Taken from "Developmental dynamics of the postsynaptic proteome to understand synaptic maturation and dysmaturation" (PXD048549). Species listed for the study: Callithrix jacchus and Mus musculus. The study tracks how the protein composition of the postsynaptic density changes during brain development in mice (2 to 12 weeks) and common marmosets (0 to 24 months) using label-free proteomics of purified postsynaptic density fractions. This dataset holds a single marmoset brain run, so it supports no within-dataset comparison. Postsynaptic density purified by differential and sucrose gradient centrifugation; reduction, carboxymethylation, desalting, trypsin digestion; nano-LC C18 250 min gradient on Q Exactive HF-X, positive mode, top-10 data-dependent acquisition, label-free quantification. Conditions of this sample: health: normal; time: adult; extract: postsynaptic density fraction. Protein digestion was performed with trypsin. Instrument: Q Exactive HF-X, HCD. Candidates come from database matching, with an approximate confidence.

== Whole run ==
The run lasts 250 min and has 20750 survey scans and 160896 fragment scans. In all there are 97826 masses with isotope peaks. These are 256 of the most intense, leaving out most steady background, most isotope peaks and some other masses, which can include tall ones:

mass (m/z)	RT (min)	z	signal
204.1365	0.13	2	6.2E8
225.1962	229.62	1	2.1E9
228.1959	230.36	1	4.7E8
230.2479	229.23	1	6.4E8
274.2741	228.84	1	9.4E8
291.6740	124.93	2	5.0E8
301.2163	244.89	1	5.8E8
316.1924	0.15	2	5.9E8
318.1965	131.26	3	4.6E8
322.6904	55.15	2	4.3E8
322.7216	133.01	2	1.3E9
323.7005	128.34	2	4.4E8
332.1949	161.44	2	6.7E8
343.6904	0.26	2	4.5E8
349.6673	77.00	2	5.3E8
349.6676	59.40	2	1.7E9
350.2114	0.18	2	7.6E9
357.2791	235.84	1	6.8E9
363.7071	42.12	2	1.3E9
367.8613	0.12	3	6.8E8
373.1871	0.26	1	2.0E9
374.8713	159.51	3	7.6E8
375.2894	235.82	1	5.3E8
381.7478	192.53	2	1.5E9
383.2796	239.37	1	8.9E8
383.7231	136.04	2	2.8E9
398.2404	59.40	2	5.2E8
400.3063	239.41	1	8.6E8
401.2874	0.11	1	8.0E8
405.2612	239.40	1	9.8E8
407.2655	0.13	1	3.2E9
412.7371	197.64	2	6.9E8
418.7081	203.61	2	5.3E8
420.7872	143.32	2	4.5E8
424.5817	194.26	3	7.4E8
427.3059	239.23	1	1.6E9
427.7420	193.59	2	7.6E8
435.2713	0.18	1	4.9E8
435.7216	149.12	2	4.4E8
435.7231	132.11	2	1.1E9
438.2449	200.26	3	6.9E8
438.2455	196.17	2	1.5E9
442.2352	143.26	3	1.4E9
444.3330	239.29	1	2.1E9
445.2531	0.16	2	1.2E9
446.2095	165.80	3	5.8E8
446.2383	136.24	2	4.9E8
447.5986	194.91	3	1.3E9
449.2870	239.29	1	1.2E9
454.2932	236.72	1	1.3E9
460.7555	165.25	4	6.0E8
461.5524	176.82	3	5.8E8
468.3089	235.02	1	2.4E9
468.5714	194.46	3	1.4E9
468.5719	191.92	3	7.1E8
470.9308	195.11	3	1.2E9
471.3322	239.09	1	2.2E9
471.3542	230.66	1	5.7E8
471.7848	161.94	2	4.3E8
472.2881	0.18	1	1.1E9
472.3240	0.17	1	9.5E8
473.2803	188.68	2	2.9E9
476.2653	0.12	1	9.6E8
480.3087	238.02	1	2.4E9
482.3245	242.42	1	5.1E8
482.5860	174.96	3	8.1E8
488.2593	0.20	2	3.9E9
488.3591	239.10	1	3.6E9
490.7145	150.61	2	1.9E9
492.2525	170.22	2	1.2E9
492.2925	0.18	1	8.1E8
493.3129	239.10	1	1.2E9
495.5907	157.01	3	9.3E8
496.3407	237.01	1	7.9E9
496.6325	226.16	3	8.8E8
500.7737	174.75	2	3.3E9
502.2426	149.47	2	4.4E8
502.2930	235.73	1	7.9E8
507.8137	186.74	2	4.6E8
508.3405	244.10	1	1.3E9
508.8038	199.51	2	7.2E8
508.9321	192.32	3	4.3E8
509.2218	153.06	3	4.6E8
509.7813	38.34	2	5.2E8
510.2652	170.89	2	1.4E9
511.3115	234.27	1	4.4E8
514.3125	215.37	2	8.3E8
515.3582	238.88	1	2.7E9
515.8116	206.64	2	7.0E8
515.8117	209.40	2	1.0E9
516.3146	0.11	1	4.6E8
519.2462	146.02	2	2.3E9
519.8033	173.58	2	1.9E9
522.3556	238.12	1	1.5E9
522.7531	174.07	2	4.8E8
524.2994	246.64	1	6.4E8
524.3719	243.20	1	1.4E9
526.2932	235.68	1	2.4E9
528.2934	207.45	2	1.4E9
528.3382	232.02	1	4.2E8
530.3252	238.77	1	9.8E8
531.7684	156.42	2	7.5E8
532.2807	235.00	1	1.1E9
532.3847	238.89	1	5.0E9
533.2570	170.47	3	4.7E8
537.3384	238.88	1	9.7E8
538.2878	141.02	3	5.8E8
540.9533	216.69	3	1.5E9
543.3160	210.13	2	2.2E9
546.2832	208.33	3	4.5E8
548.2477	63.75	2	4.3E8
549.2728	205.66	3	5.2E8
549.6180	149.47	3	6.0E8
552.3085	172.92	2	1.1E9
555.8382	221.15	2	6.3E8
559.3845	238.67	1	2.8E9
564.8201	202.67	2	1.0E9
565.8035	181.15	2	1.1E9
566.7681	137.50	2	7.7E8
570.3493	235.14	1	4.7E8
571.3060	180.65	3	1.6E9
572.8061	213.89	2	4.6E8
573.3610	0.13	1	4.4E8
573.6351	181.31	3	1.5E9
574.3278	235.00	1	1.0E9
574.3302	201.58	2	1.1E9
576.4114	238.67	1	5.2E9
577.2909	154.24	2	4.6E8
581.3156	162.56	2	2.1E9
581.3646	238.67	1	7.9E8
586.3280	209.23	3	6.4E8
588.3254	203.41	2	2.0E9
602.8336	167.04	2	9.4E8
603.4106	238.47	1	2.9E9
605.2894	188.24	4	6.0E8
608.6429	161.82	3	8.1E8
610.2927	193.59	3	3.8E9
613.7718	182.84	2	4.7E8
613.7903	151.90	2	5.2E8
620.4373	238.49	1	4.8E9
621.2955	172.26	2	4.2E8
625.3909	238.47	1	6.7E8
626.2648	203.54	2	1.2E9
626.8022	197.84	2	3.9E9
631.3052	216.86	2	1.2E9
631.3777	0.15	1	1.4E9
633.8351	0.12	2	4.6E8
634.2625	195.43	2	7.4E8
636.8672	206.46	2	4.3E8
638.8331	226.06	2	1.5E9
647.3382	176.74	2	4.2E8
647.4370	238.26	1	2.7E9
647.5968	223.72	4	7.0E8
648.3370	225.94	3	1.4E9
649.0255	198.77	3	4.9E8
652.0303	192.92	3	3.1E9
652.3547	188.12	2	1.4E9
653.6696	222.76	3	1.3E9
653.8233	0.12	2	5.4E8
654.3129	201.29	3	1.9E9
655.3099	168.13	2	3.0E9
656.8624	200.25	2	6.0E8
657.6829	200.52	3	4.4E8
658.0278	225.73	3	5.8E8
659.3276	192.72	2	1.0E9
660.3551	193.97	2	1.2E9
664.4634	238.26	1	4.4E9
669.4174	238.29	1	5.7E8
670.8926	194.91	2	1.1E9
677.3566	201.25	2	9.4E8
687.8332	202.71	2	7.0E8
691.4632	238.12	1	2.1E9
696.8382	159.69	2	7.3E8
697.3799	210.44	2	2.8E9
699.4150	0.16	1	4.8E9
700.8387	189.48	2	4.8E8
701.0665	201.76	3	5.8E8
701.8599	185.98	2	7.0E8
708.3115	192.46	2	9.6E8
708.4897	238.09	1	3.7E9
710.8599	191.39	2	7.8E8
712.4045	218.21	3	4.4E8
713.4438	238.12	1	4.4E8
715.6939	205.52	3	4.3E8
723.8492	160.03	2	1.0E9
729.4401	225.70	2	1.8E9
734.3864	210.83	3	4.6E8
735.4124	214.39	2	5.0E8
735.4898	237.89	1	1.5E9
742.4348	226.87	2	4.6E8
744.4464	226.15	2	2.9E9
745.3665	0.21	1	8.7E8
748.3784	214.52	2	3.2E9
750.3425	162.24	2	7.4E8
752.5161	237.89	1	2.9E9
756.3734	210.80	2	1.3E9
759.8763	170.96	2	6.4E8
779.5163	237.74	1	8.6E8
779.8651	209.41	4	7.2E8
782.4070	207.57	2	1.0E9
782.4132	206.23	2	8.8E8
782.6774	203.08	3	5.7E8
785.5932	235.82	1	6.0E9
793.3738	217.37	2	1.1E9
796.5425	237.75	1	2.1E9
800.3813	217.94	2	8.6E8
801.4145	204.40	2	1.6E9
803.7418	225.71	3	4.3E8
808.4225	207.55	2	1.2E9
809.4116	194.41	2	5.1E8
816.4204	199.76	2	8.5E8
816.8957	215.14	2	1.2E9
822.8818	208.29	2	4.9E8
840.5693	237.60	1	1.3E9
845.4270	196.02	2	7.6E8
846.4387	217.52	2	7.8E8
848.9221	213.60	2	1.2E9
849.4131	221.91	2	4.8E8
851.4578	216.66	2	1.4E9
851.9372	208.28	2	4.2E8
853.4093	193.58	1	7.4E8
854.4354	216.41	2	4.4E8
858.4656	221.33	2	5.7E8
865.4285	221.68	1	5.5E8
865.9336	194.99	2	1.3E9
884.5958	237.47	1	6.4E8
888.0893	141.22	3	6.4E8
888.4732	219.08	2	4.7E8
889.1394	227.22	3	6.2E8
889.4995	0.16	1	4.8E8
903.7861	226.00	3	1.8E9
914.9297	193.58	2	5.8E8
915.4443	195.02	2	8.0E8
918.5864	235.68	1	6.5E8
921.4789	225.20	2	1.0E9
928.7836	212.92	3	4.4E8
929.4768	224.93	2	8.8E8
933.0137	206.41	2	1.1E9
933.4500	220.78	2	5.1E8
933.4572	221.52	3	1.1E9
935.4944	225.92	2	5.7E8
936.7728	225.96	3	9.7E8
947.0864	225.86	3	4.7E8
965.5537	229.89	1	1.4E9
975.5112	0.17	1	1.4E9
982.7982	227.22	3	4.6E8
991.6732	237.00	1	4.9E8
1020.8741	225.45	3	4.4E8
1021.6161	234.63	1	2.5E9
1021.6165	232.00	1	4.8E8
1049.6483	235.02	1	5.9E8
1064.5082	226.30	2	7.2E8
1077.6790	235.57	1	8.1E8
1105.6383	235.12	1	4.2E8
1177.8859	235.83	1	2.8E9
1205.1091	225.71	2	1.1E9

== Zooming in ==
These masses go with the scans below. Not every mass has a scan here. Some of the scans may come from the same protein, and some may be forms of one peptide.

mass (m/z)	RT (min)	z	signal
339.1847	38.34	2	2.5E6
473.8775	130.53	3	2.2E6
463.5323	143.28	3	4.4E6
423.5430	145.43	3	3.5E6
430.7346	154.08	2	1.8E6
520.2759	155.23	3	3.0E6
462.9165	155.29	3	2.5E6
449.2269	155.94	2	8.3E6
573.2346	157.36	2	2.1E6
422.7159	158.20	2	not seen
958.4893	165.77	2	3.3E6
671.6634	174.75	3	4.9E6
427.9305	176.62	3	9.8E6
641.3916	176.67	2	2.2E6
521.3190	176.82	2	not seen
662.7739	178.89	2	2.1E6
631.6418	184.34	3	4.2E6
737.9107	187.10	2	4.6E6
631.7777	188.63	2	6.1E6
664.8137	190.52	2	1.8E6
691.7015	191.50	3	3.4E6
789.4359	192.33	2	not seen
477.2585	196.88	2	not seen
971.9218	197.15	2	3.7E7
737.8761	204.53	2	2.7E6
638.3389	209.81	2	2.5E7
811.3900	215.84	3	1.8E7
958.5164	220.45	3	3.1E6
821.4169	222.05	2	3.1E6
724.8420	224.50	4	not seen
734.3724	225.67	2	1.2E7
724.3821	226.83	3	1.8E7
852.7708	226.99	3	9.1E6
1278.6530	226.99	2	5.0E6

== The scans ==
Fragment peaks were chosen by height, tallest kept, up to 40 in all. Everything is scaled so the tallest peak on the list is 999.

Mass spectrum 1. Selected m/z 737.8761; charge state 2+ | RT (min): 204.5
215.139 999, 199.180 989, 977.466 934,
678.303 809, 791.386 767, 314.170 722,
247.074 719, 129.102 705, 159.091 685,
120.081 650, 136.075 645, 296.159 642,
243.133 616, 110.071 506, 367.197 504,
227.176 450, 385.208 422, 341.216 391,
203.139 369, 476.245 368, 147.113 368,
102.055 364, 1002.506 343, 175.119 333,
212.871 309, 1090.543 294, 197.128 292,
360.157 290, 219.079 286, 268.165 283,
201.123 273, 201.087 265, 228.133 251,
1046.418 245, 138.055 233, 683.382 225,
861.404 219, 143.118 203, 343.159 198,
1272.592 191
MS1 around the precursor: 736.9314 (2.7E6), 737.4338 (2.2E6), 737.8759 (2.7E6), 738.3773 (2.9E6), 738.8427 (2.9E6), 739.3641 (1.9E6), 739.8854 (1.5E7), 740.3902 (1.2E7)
Match: ELAALWLSDNQSK (0.90)
Fragment assignments:
102.055,a1
129.102,y1-H2O
147.113,y1
159.091,W immonium
201.123,internal LS
215.139,a2
243.133,b2
296.159,b3-H2O
314.170,b3
367.197,b4-H2O
385.208,b4
476.245,y4
678.303,y6
791.386,y7
977.466,y8
1090.543,y9

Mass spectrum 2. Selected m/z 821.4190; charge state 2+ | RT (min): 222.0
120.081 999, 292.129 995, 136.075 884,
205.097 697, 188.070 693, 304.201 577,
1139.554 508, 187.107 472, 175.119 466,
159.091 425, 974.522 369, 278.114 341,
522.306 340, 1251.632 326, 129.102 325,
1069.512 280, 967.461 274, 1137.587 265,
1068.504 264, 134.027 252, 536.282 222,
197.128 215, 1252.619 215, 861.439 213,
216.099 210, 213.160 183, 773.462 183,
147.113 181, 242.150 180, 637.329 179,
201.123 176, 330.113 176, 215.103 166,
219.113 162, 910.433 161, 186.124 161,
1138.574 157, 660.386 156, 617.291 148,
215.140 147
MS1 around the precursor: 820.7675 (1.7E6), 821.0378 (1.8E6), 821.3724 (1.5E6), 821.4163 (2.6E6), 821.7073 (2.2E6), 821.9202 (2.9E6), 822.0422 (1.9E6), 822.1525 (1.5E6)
Match: LDGLHPDLIYNVSW (0.99)
Fragment assignments:
136.075,Y immonium
159.091,W immonium
201.123,a2
205.097,y1
292.129,y2
536.282,b5
861.439,b8
974.522,b9
1137.587,b10
1251.632,b11

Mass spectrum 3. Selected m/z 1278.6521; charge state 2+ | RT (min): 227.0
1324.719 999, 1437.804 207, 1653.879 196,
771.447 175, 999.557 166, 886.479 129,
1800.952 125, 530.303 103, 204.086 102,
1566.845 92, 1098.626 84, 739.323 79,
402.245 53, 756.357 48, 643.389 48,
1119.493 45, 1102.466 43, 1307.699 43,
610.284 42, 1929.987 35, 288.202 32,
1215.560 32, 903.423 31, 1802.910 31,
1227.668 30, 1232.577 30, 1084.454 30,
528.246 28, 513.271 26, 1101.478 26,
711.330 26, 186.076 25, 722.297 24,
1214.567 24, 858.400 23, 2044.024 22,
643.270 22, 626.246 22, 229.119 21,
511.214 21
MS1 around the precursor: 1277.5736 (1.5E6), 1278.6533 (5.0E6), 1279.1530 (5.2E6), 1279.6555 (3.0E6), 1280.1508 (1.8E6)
Match: LDLGNNEFSELPEVLDQIQNLR (0.99)
Fragment assignments:
229.119,b2
288.202,y2
402.245,y3
513.271,b5
530.303,y4
610.284,b6-NH3
643.389,y5
739.323,b7-NH3
756.357,b7
771.447,y6
886.479,y7
903.423,b8
999.557,y8
1098.626,y9
1101.478,b10-H2O
1102.466,b10-NH3
1119.493,b10
1214.567,b11-H2O
1215.560,b11-NH3
1227.668,y10
1232.577,b11
1307.699,y11-NH3
1324.719,y11
1437.804,y12
1566.845,y13
1653.879,y14
1800.952,y15
1929.987,y16
2044.024,y17

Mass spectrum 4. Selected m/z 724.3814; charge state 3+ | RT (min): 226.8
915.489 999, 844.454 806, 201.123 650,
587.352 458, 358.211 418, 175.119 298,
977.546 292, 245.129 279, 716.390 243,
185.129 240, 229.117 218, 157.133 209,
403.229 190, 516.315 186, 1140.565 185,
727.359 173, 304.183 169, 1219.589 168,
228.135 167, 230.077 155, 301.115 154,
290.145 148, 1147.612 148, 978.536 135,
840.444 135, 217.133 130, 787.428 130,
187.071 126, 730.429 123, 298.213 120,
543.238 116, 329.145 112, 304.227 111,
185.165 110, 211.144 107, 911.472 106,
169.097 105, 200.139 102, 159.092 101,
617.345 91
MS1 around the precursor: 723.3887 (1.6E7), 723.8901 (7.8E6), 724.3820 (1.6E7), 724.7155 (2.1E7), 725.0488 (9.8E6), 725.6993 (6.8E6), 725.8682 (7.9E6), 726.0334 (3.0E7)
Match: unassigned

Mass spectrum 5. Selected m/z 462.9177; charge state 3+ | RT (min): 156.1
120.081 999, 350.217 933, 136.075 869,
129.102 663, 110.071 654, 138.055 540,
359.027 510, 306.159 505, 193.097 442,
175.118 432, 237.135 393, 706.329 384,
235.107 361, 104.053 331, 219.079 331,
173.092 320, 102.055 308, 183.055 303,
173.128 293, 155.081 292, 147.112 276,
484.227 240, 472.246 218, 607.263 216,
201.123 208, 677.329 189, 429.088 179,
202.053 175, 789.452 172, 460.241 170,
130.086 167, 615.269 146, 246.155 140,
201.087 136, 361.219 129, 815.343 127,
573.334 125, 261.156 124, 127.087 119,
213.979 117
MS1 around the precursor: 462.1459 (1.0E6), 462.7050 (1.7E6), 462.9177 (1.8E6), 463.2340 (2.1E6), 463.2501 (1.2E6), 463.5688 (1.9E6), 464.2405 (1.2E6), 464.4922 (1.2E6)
Match: GYLADPAKVPEAR (0.90)
Fragment assignments:
102.055,E immonium
136.075,Y immonium
175.118,y1
193.097,a2
246.155,y2
350.217,y6^2
472.246,y4

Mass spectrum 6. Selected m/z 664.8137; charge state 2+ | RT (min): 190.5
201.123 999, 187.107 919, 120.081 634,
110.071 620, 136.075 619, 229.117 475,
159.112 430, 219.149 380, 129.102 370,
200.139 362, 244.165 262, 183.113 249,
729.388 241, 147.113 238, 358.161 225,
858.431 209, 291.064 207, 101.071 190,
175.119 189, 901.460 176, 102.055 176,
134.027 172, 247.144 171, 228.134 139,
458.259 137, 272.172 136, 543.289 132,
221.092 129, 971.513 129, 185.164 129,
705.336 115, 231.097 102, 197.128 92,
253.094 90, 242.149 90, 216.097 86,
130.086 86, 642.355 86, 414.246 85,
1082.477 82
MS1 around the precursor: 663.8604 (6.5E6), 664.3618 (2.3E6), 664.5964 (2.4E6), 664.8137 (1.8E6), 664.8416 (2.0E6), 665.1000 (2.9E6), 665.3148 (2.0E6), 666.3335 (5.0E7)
Match: FVASC(cm)GFTPDVK (0.90)
Fragment assignments:
120.081,F immonium
129.102,y1-H2O
130.086,y1-NH3
147.113,y1
219.149,a2
247.144,b2
458.259,y4
1082.477,y10

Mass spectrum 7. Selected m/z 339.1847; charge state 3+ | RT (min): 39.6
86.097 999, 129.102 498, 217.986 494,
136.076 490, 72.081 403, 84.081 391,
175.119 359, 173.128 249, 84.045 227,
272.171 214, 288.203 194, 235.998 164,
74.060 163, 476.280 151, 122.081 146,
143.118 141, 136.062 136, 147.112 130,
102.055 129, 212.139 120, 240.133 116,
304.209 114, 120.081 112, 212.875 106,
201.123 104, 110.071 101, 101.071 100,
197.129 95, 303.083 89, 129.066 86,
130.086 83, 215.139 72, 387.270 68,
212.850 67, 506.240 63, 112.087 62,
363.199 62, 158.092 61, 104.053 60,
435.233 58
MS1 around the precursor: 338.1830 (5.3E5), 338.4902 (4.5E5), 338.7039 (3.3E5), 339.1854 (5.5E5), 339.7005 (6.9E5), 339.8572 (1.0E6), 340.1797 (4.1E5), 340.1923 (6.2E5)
Match: no confident match

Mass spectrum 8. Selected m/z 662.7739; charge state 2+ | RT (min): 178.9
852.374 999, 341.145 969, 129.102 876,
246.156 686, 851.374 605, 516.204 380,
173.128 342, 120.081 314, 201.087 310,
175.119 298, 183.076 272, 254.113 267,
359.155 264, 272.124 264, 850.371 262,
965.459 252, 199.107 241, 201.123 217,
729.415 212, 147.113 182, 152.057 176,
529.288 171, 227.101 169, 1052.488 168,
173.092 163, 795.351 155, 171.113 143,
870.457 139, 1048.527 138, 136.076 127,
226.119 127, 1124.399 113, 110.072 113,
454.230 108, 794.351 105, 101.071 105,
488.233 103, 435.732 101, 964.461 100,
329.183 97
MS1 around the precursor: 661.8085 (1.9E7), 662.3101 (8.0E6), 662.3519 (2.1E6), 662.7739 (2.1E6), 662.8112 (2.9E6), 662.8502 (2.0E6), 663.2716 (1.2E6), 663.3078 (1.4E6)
Match: LSGDC(cm)C(cm)TPWAR (0.90)
Fragment assignments:
173.128,a2
175.119,y1
201.123,b2
246.156,y2
529.288,y4

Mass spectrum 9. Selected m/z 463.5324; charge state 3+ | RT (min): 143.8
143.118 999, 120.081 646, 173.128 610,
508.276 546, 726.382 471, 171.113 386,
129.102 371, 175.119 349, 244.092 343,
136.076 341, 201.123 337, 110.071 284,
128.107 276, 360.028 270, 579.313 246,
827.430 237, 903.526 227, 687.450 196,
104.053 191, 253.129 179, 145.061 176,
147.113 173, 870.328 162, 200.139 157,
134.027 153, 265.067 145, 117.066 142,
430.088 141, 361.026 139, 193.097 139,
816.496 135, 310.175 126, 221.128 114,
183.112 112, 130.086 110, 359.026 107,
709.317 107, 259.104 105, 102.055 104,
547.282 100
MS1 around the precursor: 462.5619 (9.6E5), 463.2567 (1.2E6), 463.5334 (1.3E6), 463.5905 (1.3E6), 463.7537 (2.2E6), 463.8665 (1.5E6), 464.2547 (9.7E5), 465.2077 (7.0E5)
Match: SGNLFC(cm)SAC(cm)KDK (0.90)
Fragment assignments:
117.066,a2
120.081,F immonium
129.102,y1-H2O
130.086,y1-NH3
145.061,b2
147.113,y1
259.104,b3
709.317,y6
870.328,y7
Further peaks fit a co-eluting peptide: VTFAPTYK [z=2] - b2 201.123, y2 310.175, y4 508.276, y5 579.313, y6 726.382, y7 827.430

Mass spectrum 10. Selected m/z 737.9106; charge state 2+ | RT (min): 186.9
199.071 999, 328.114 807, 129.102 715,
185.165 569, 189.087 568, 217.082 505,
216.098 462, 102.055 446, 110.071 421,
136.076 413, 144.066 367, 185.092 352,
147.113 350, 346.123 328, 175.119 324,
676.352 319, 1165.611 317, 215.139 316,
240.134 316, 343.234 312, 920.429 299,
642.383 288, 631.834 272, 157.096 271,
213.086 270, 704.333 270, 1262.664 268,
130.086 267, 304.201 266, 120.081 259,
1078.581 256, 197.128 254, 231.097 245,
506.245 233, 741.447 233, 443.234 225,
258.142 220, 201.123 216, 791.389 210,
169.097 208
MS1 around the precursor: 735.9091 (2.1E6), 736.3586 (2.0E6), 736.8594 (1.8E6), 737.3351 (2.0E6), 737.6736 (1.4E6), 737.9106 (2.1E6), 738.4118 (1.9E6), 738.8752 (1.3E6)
Match: LVPSSSYVAVEPVK (0.99)
Fragment assignments:
102.055,E immonium
129.102,y1-H2O
130.086,y1-NH3
136.076,Y immonium
147.113,y1
185.165,a2
343.234,y3
631.834,y12^2
642.383,y6
741.447,y7
1078.581,y10
1165.611,y11
1262.664,y12

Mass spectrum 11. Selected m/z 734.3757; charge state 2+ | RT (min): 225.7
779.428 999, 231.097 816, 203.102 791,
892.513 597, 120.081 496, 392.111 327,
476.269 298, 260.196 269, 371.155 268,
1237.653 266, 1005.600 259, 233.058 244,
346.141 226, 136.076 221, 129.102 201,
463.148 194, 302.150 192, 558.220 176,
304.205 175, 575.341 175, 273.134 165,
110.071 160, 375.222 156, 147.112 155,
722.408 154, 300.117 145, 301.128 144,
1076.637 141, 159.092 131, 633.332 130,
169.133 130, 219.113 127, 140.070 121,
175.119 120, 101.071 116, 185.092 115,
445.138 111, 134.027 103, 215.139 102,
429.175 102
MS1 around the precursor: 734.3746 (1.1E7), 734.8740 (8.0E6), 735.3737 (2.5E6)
Match: TEC(cm)ALLGFVTDLK (0.99)
Fragment assignments:
120.081,F immonium
129.102,y1-H2O
147.112,y1
203.102,a2
231.097,b2
233.058,internal C(cm)A
260.196,y2
346.141,internal C(cm)AL
375.222,y3
392.111,b3
445.138,b4-H2O
463.148,b4
476.269,y4
558.220,b5-H2O
575.341,y5
722.408,y6
779.428,y7
892.513,y8
1005.600,y9
1076.637,y10
1237.653,y11

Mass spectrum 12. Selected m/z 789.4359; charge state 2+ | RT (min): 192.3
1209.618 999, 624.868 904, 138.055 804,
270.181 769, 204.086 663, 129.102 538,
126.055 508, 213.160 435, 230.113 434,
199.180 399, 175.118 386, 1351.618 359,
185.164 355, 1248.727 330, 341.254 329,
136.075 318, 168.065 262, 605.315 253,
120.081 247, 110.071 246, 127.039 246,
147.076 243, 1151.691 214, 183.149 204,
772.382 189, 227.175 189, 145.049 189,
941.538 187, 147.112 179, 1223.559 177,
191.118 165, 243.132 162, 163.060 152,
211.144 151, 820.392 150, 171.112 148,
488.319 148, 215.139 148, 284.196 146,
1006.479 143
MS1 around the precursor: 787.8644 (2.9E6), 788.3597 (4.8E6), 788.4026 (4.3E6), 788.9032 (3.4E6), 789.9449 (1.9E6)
Match: IVGVPLELEQSTHR (0.90)
Fragment assignments:
110.071,H immonium
175.118,y1
185.164,a2
213.160,b2
270.181,b3
605.315,y10^2
1209.618,y10

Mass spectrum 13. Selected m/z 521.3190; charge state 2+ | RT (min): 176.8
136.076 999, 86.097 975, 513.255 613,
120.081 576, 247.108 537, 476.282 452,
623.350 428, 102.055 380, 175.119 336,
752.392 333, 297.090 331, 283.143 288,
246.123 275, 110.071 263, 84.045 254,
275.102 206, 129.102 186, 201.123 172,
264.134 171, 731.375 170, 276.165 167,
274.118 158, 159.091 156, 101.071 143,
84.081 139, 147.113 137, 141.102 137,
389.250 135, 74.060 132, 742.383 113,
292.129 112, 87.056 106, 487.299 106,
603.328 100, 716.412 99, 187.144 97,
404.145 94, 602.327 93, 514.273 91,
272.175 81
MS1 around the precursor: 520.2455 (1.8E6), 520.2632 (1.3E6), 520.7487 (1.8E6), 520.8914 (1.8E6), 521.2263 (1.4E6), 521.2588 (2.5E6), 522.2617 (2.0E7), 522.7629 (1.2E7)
Match: EVAIVVLGNK (0.60)
Fragment assignments:
84.045,E-H2O immonium
84.081,K-NH3 immonium
86.097,L/I immonium
87.056,N immonium
102.055,a1
129.102,y1-H2O
147.113,y1
201.123,a2

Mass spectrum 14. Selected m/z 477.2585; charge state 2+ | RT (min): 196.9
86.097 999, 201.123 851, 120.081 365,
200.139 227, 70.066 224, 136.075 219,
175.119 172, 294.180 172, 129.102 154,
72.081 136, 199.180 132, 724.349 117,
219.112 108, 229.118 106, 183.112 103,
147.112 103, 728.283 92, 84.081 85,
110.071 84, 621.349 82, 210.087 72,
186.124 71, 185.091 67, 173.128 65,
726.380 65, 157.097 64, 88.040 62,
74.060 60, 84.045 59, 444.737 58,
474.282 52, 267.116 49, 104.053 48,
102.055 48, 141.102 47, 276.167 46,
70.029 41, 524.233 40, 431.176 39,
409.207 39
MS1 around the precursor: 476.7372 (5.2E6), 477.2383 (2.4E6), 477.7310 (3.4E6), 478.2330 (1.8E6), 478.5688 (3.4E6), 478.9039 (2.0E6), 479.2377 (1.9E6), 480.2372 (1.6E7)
Match: NLPFSFTK (0.90)
Fragment assignments:
70.066,P immonium
74.060,T immonium
84.081,K-NH3 immonium
86.097,L/I immonium
120.081,F immonium
129.102,y1-H2O
147.112,y1
200.139,a2
726.380,y6

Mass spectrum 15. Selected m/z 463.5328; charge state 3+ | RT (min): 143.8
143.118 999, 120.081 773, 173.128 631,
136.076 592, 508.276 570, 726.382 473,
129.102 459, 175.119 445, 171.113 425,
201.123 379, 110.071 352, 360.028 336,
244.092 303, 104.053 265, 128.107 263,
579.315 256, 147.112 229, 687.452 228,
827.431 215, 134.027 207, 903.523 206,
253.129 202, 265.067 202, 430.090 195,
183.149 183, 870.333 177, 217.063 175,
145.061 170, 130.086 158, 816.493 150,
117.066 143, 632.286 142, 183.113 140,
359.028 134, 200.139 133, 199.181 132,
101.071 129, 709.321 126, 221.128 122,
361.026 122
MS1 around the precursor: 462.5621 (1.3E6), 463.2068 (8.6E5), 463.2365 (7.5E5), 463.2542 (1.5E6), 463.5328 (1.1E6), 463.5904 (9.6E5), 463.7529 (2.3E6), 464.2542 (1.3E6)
The same precursor as scan 9 and at about the same time. Recurring here: scan 9's b2, y1, y6 and y7.
Match: SGNLFC(cm)SAC(cm)KDK (0.90)
Fragment assignments:
117.066,a2
120.081,F immonium
129.102,y1-H2O
130.086,y1-NH3
145.061,b2
147.112,y1
709.321,y6
870.333,y7
Further peaks fit a co-eluting peptide: VTFAPTYK [z=2] - b2 201.123, y4 508.276, y5 579.315, y6 726.382, y7 827.431

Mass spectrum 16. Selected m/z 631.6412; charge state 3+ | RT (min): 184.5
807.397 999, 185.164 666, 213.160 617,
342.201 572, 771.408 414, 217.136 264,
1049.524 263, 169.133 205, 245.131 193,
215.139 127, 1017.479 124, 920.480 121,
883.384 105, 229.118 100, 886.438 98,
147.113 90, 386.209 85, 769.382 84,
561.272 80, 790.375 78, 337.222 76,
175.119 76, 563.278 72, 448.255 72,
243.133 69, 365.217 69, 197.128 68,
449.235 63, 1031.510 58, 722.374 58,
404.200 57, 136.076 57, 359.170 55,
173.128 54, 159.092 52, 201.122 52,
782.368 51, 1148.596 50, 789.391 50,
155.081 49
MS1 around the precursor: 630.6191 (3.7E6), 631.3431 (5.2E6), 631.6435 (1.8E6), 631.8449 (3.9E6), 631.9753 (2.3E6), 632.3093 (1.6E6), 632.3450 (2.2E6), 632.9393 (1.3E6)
Match: KRPEEELQC(cm)LEMTTK (0.90)
Fragment assignments:
147.113,y1
722.374,y6
769.382,b6
883.384,y7

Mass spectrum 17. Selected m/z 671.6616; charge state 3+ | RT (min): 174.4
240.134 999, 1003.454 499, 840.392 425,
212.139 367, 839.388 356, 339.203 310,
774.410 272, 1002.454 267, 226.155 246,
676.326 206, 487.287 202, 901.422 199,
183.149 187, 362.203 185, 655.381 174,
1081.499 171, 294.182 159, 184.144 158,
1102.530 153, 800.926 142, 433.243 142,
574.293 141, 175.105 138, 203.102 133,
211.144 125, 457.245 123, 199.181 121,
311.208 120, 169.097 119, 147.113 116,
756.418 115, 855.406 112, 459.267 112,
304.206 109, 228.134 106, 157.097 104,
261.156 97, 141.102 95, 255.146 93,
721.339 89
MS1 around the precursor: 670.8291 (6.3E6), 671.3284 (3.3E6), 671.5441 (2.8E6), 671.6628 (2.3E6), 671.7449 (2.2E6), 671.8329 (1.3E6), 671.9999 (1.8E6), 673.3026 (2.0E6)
Match: IPPPFQHNPEYMQQASK selected as M+1 (0.85)
Fragment assignments:
147.113,y1
183.149,a2
211.144,b2
433.243,y4
855.406,y7
901.422,y15^2
1081.499,y9

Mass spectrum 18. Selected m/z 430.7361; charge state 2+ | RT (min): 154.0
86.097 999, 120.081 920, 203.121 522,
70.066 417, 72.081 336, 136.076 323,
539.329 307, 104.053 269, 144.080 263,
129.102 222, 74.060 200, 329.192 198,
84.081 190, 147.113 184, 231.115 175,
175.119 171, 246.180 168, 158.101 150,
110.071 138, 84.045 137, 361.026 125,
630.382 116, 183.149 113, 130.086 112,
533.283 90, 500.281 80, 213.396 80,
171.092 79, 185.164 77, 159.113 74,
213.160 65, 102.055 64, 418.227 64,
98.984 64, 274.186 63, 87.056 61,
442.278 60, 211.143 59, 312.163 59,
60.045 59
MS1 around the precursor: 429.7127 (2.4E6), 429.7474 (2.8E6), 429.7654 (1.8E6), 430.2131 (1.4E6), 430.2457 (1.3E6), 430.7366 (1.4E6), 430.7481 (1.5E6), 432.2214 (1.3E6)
Match: SSFPLPGR (0.98)
Fragment assignments:
60.045,a1
70.066,P immonium
86.097,L/I immonium
120.081,F immonium
175.119,y1
183.149,internal PL-CO
211.143,internal PL
312.163,y3-NH3
329.192,y3
442.278,y4
539.329,y5

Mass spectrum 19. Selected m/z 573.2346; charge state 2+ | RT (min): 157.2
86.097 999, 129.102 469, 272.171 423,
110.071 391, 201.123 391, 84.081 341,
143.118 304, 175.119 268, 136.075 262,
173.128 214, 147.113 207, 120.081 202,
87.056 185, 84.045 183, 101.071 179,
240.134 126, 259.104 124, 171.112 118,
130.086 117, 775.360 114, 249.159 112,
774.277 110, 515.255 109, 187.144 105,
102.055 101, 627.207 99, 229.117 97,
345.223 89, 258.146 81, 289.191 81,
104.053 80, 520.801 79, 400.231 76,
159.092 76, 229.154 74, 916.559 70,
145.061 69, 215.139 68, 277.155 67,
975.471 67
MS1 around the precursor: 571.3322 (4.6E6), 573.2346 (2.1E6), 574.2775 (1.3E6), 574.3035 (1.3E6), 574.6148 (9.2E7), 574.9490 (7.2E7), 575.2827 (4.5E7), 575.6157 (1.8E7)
Compared with scan 9, this peptide measures about 243.12 Da lighter. The peaks in common include scan 9's b2, b3 and y1. Shifted by that mass: scan 9's y7 to 627.207 (y5 here).
Match: SGNLFC(cm)SAC(cm)K (0.99)
Fragment assignments:
84.081,K-NH3 immonium
86.097,L/I immonium
87.056,N immonium
120.081,F immonium
129.102,y1-H2O
130.086,y1-NH3
145.061,b2
147.113,y1
259.104,b3
627.207,y5
774.277,y6

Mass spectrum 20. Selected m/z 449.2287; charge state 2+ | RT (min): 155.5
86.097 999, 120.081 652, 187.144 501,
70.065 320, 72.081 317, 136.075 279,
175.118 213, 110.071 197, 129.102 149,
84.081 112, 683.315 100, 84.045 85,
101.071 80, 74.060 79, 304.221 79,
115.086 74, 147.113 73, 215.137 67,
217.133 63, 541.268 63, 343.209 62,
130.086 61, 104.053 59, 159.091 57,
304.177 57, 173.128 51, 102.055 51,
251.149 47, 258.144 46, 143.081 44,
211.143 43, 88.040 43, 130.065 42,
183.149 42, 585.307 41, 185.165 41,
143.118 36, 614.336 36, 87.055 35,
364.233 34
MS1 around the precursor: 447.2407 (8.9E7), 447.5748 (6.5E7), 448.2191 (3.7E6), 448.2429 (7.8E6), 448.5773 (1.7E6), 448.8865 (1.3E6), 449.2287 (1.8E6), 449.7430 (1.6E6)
Match: TIC(cm)IAYR (0.25); TIC(cm)LAYR (0.10)
These differ only by I and L, which have the same mass.
Fragment assignments for the leading candidate:
74.060,a1
86.097,L/I immonium
136.075,Y immonium
175.118,y1
187.144,a2
215.137,b2
683.315,y5

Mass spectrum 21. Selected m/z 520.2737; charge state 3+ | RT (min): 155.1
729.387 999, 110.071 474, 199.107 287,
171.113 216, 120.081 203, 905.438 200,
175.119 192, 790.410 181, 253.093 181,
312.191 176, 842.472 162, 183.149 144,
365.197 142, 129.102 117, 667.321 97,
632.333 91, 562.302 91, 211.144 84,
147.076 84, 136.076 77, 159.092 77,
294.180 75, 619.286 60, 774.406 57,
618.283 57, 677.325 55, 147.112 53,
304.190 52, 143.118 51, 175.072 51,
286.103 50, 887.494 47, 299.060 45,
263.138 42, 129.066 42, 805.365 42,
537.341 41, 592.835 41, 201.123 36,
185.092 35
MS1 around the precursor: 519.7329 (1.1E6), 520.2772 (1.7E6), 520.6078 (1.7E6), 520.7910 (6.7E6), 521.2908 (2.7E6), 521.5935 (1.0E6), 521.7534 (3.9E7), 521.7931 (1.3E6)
Match: SSEAPSLINEEVKR (0.90)
Fragment assignments:
147.076,a2
175.072,b2
175.119,y1
286.103,b3-H2O
592.835,y10^2
774.406,y6
887.494,y7

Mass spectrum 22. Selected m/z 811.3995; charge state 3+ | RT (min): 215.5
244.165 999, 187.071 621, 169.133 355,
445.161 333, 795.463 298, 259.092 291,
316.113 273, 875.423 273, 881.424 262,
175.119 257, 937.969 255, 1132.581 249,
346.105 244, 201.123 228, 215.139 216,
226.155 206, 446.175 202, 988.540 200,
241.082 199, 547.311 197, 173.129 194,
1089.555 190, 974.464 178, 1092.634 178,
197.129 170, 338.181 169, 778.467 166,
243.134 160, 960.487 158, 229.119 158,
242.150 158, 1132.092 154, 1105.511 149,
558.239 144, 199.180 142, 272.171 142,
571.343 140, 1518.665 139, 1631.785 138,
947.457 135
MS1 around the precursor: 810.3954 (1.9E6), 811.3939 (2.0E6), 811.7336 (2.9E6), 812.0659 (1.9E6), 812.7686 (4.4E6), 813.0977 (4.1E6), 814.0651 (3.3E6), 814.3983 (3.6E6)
Match: GEEEIISVLDYSHC(cm)SLQQVPK (0.90)
Fragment assignments:
187.071,b2
226.155,y2-H2O
244.165,y2
316.113,b3
445.161,b4
558.239,b5
881.424,y15^2
937.969,y16^2
960.487,y8

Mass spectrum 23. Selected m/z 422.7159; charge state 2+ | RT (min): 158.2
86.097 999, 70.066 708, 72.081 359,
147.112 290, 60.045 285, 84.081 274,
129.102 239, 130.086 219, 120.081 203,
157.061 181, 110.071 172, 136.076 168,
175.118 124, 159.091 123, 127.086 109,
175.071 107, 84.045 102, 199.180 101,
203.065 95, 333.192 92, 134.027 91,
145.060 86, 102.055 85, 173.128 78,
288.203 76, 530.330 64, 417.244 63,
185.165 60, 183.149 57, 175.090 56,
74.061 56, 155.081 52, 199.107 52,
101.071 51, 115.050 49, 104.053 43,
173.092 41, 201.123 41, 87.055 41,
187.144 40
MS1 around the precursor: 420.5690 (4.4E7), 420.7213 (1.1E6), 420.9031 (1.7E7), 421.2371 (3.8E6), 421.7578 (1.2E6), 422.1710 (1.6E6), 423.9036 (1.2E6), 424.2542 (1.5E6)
Match: none found

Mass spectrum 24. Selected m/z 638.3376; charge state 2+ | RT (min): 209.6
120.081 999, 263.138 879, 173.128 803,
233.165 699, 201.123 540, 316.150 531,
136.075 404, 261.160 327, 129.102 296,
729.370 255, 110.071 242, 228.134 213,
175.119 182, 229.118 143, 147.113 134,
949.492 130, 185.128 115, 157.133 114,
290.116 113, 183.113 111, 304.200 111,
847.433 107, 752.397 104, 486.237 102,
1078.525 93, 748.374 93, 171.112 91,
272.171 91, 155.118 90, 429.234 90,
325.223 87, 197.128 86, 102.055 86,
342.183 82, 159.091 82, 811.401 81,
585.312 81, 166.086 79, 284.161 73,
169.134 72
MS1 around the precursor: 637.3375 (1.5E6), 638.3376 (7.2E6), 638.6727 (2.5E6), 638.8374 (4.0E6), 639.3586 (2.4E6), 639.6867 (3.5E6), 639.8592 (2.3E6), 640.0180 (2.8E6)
Match: SLDIVC(cm)KPVPF (0.99)
Fragment assignments:
120.081,F immonium
166.086,y1
169.134,internal PV-CO
173.128,a2
183.113,b2-H2O
197.128,internal PV
201.123,b2
229.118,internal LD
263.138,y2
290.116,internal C(cm)K
316.150,b3
325.223,internal KPV
429.234,b4
486.237,internal VC(cm)KP
748.374,y6
847.433,y7

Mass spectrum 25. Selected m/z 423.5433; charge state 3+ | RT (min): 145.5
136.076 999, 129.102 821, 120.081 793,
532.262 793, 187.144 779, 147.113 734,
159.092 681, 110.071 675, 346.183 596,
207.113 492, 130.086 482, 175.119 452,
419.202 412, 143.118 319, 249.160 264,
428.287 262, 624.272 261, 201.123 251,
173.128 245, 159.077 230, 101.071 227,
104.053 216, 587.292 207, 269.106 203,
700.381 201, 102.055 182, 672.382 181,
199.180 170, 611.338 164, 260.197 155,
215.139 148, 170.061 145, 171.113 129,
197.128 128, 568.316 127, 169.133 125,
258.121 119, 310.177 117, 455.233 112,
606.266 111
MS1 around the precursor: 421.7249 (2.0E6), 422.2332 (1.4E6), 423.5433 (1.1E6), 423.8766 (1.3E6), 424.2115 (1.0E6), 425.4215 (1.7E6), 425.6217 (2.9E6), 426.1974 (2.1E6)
Match: DAVHNSLWGNR (0.90)
Fragment assignments:
110.071,H immonium
159.077,a2
159.092,W immonium
175.119,y1
258.121,y4-NH3^2
346.183,y3
532.262,y4
606.266,b6-H2O
624.272,b6

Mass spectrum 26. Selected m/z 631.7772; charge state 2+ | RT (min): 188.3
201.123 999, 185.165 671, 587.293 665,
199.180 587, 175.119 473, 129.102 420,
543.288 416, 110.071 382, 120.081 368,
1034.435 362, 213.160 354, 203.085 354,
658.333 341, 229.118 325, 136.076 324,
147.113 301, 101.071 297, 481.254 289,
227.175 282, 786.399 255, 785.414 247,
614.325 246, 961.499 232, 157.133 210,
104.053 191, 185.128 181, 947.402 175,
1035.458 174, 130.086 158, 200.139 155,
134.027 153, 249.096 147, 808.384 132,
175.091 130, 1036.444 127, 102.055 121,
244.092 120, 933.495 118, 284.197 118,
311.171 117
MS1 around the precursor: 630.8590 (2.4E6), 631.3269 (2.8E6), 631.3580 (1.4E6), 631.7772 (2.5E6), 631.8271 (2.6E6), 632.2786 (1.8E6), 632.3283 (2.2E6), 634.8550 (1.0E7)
Match: DLSC(cm)QAPWER (0.99)
Fragment assignments:
101.071,Q immonium
102.055,E immonium
175.119,y1
201.123,a2
229.118,b2
587.293,y4
658.333,y5
947.402,y7
1034.435,y8

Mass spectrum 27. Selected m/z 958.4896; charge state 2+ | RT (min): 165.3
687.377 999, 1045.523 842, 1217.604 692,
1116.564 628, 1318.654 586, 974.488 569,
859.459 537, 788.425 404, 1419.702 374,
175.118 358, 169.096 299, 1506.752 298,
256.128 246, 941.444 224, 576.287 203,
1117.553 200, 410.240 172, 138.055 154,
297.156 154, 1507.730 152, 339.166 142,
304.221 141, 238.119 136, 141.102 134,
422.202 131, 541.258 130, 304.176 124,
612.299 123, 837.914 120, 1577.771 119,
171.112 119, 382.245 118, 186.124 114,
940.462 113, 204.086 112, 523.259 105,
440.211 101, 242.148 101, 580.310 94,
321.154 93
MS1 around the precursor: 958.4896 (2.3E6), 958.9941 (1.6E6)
Match: LGAPASTTTAADATPSGSLAR (0.99)
Fragment assignments:
141.102,internal AP-CO
169.096,internal AP
171.112,b2
175.118,y1
238.119,internal PAS-H2O
242.148,b3
256.128,internal PAS
297.156,internal GAPA
382.245,a5
410.240,b5
580.310,b7-H2O
687.377,y7
788.425,y8
837.914,y18^2
859.459,y9
974.488,y10
1045.523,y11
1116.564,y12
1217.604,y13
1318.654,y14
1419.702,y15
1577.771,y17

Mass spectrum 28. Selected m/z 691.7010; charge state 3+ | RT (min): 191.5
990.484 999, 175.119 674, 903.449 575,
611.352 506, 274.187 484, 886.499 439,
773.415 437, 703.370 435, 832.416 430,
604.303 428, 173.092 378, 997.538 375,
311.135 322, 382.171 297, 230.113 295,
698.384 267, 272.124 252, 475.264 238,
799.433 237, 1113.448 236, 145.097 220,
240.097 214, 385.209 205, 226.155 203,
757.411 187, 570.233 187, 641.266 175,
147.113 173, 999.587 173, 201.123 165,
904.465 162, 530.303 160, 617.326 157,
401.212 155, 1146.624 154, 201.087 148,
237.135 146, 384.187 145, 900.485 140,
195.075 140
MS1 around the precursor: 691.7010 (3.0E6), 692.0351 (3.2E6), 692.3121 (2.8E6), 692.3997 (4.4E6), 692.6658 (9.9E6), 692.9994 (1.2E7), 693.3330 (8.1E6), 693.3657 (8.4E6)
Match: TAFPSKLETTPTTSPLPER (0.90)
Fragment assignments:
145.097,a2
173.092,b2
175.119,y1
384.187,y3-NH3
401.212,y3
611.352,y5
698.384,y6
799.433,y7
900.485,y8
997.538,y9
Further peaks fit a co-eluting peptide: EAALILGVSPTANK [z=2] - y1 147.113, b2 201.087, b3 272.124, b4 385.209, y6 617.326, y8 773.415, y9 886.499, y10 999.587

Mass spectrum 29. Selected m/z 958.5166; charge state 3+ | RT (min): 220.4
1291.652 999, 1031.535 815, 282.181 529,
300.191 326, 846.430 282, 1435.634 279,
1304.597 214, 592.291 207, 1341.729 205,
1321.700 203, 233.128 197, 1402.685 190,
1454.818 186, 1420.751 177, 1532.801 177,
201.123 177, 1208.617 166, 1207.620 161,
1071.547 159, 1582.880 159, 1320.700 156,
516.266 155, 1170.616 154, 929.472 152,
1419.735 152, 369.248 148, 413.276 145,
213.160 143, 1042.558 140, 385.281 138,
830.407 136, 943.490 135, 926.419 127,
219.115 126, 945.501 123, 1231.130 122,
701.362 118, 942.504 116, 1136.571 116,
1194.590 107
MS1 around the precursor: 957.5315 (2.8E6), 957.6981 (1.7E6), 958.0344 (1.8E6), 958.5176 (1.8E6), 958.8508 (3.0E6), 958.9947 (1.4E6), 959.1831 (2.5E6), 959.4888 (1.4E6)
Match: ISVIVETVYTHVLQPYPTQITQSEK (0.90)
Fragment assignments:
201.123,b2
213.160,internal VI
282.181,b3-H2O
300.191,b3
385.281,a4
413.276,b4
516.266,y9^2
592.291,y5
701.362,y12-H2O^2
1031.535,y9
1194.590,y10
1231.130,y21^2
1291.652,y11
1341.729,b12
1402.685,y12-NH3
1454.818,b13
1532.801,y13
1582.880,b14

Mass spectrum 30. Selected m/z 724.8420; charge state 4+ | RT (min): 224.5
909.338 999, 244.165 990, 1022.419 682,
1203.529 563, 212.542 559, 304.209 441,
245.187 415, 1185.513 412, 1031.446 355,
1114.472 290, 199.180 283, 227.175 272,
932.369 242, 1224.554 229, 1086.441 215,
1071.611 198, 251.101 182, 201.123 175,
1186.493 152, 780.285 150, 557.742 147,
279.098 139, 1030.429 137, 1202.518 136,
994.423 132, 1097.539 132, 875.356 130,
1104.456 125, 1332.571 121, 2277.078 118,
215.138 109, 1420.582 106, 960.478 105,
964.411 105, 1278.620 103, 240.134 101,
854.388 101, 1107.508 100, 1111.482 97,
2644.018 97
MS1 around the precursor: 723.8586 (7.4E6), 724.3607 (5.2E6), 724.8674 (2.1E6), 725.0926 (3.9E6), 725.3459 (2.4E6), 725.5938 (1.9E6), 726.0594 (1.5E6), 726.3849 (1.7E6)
Relative to scan 22, this peptide measures about 464.16 Da heavier. The peaks in common include that scan's y2 and y8. Shifted by that mass: that scan's b4 to 909.338 (b7 here), b5 to 1022.419 (b8 here).
Match: C(cm)FRGEEEIISVLDYSHC(cm)SLQQVPK (0.90)
Fragment assignments:
244.165,y2
909.338,b7
960.478,y8
994.423,a8
1022.419,b8
1097.539,y9

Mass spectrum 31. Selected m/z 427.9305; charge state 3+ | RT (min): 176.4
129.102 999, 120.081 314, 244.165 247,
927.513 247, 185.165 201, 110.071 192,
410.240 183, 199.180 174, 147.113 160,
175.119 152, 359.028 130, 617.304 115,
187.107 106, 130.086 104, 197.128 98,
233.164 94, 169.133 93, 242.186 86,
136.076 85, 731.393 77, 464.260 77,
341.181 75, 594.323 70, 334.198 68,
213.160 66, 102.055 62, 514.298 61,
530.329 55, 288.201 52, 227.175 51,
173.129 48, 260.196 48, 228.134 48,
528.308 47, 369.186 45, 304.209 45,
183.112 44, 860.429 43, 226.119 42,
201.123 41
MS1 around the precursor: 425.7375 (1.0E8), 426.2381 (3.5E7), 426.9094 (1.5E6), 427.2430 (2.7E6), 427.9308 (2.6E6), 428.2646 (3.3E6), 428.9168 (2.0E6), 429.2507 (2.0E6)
Match: ILKPVDENLLK (0.99)
Fragment assignments:
102.055,E immonium
129.102,y1-H2O
130.086,y1-NH3
147.113,y1
169.133,b3-H2O^2
199.180,a2
227.175,b2
242.186,y2-H2O
244.165,y4^2
260.196,y2
464.260,y8^2
528.308,y9^2
731.393,y6
927.513,y8

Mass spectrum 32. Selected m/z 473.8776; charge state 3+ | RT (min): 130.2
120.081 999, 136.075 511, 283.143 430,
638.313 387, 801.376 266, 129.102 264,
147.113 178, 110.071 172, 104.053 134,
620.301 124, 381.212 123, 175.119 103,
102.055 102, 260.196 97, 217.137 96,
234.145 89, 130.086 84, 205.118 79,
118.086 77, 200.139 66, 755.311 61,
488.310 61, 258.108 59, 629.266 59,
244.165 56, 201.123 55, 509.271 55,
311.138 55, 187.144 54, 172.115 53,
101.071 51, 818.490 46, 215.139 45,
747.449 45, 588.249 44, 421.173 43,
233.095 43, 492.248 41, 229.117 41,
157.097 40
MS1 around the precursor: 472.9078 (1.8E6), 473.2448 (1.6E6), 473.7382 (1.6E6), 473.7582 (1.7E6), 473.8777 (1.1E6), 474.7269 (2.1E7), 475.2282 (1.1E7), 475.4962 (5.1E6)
Match: MLGPEHGMSSMSR (0.75)
Fragment assignments:
102.055,E immonium
104.053,M immonium
110.071,H immonium
175.119,y1
217.137,a2
588.249,y11^2
755.311,y7
Further peaks fit a co-eluting peptide: FYEQFSK [z=2] - y1 147.113, y2 234.145, b2 311.138, y3 381.212, y4 509.271, y5 638.313, y6 801.376

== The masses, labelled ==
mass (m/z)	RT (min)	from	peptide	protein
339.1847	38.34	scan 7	unknown	-
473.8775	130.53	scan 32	MLGPEHGMSSMSR (uncertain)	LRRC7, if the peptide is right
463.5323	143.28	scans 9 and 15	SGNLFC(cm)SAC(cm)KDK	CORO1B
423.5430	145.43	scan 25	DAVHNSLWGNR	LRRC7
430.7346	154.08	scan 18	SSFPLPGR	NKIRAS1
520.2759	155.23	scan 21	SSEAPSLINEEVKR	RPN1
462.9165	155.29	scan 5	GYLADPAKVPEAR	MRPL15
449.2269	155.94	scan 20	TIC(cm)IAYR (only a guess)	ATP2B4 (or a close relative), if the peptide is right
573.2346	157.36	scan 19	SGNLFC(cm)SAC(cm)K	CORO1B
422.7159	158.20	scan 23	unknown	-
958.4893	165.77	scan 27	LGAPASTTTAADATPSGSLAR	CORO1B
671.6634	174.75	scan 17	IPPPFQHNPEYMQQASK selected as M+1	LRRC7
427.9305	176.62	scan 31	ILKPVDENLLK	MRPL15
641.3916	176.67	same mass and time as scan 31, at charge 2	ILKPVDENLLK	MRPL15
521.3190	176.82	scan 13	EVAIVVLGNK (uncertain)	NKIRAS1, if the peptide is right
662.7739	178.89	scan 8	LSGDC(cm)C(cm)TPWAR	LRRC7
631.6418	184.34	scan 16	KRPEEELQC(cm)LEMTTK	LRRC7
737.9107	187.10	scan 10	LVPSSSYVAVEPVK	ATP2B4
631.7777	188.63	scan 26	DLSC(cm)QAPWER	LRRC7
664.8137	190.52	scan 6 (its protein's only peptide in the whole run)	FVASC(cm)GFTPDVK	TBL2 (rests on one peptide)
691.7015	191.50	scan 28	TAFPSKLETTPTTSPLPER	LRRC7
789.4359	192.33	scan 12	IVGVPLELEQSTHR	LRRC7
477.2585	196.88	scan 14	NLPFSFTK	LRRC7 (or a close relative)
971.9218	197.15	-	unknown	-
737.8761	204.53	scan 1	ELAALWLSDNQSK	LRRC7
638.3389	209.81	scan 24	SLDIVC(cm)KPVPF	MRPL15
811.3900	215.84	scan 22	GEEEIISVLDYSHC(cm)SLQQVPK	LRRC7
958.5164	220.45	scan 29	ISVIVETVYTHVLQPYPTQITQSEK	RPN1
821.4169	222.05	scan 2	LDGLHPDLIYNVSW	CORO1B
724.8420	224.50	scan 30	C(cm)FRGEEEIISVLDYSHC(cm)SLQQVPK	LRRC7
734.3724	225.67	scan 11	TEC(cm)ALLGFVTDLK	ATP2B4
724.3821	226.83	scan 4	unknown	-
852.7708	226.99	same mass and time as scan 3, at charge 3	LDLGNNEFSELPEVLDQIQNLR	LRRC7
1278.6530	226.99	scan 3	LDLGNNEFSELPEVLDQIQNLR	LRRC7

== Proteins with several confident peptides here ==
- Scans 1, 3, 8, 12, 14, 16, 17, 22, 25, 26, 28 and 30: 12 peptides of Leucine rich repeat containing 7 (LRRC7, F7GW34). These scans cover residues 54-68, 80-103, 253-274, 446-453, 456-468, 542-551, 563-573, 779-789, 880-893, 920-938 and 1112-1128 of its 1601 residues. 1 of the peptides could also come from a close relative. Scan 32 may belong here too.
- Scans 2, 9, 15, 19 and 27: 4 peptides of Coronin (CORO1B, A0A8I3X5K9). These scans cover residues 353-366, 369-380 and 608-628 of its 671 residues.
- Scans 5, 24 and 31: 3 peptides of Large ribosomal subunit protein uL15m (MRPL15, F6VPC6). These scans cover residues 183-193, 221-233 and 282-292 of its 296 residues.
- Scans 10 and 11: 2 peptides of Calcium-transporting ATPase (ATP2B4, U3CQA9). These scans cover residues 535-547 and 1133-1146 of its 1169 residues. Scan 20 may belong here too.
- Scans 21 and 29: 2 peptides of Dolichyl-diphosphooligosaccharide--protein glycosyltransferase subunit 1 (RPN1, F7FXJ4). These scans cover residues 25-38 and 127-151 of its 607 residues.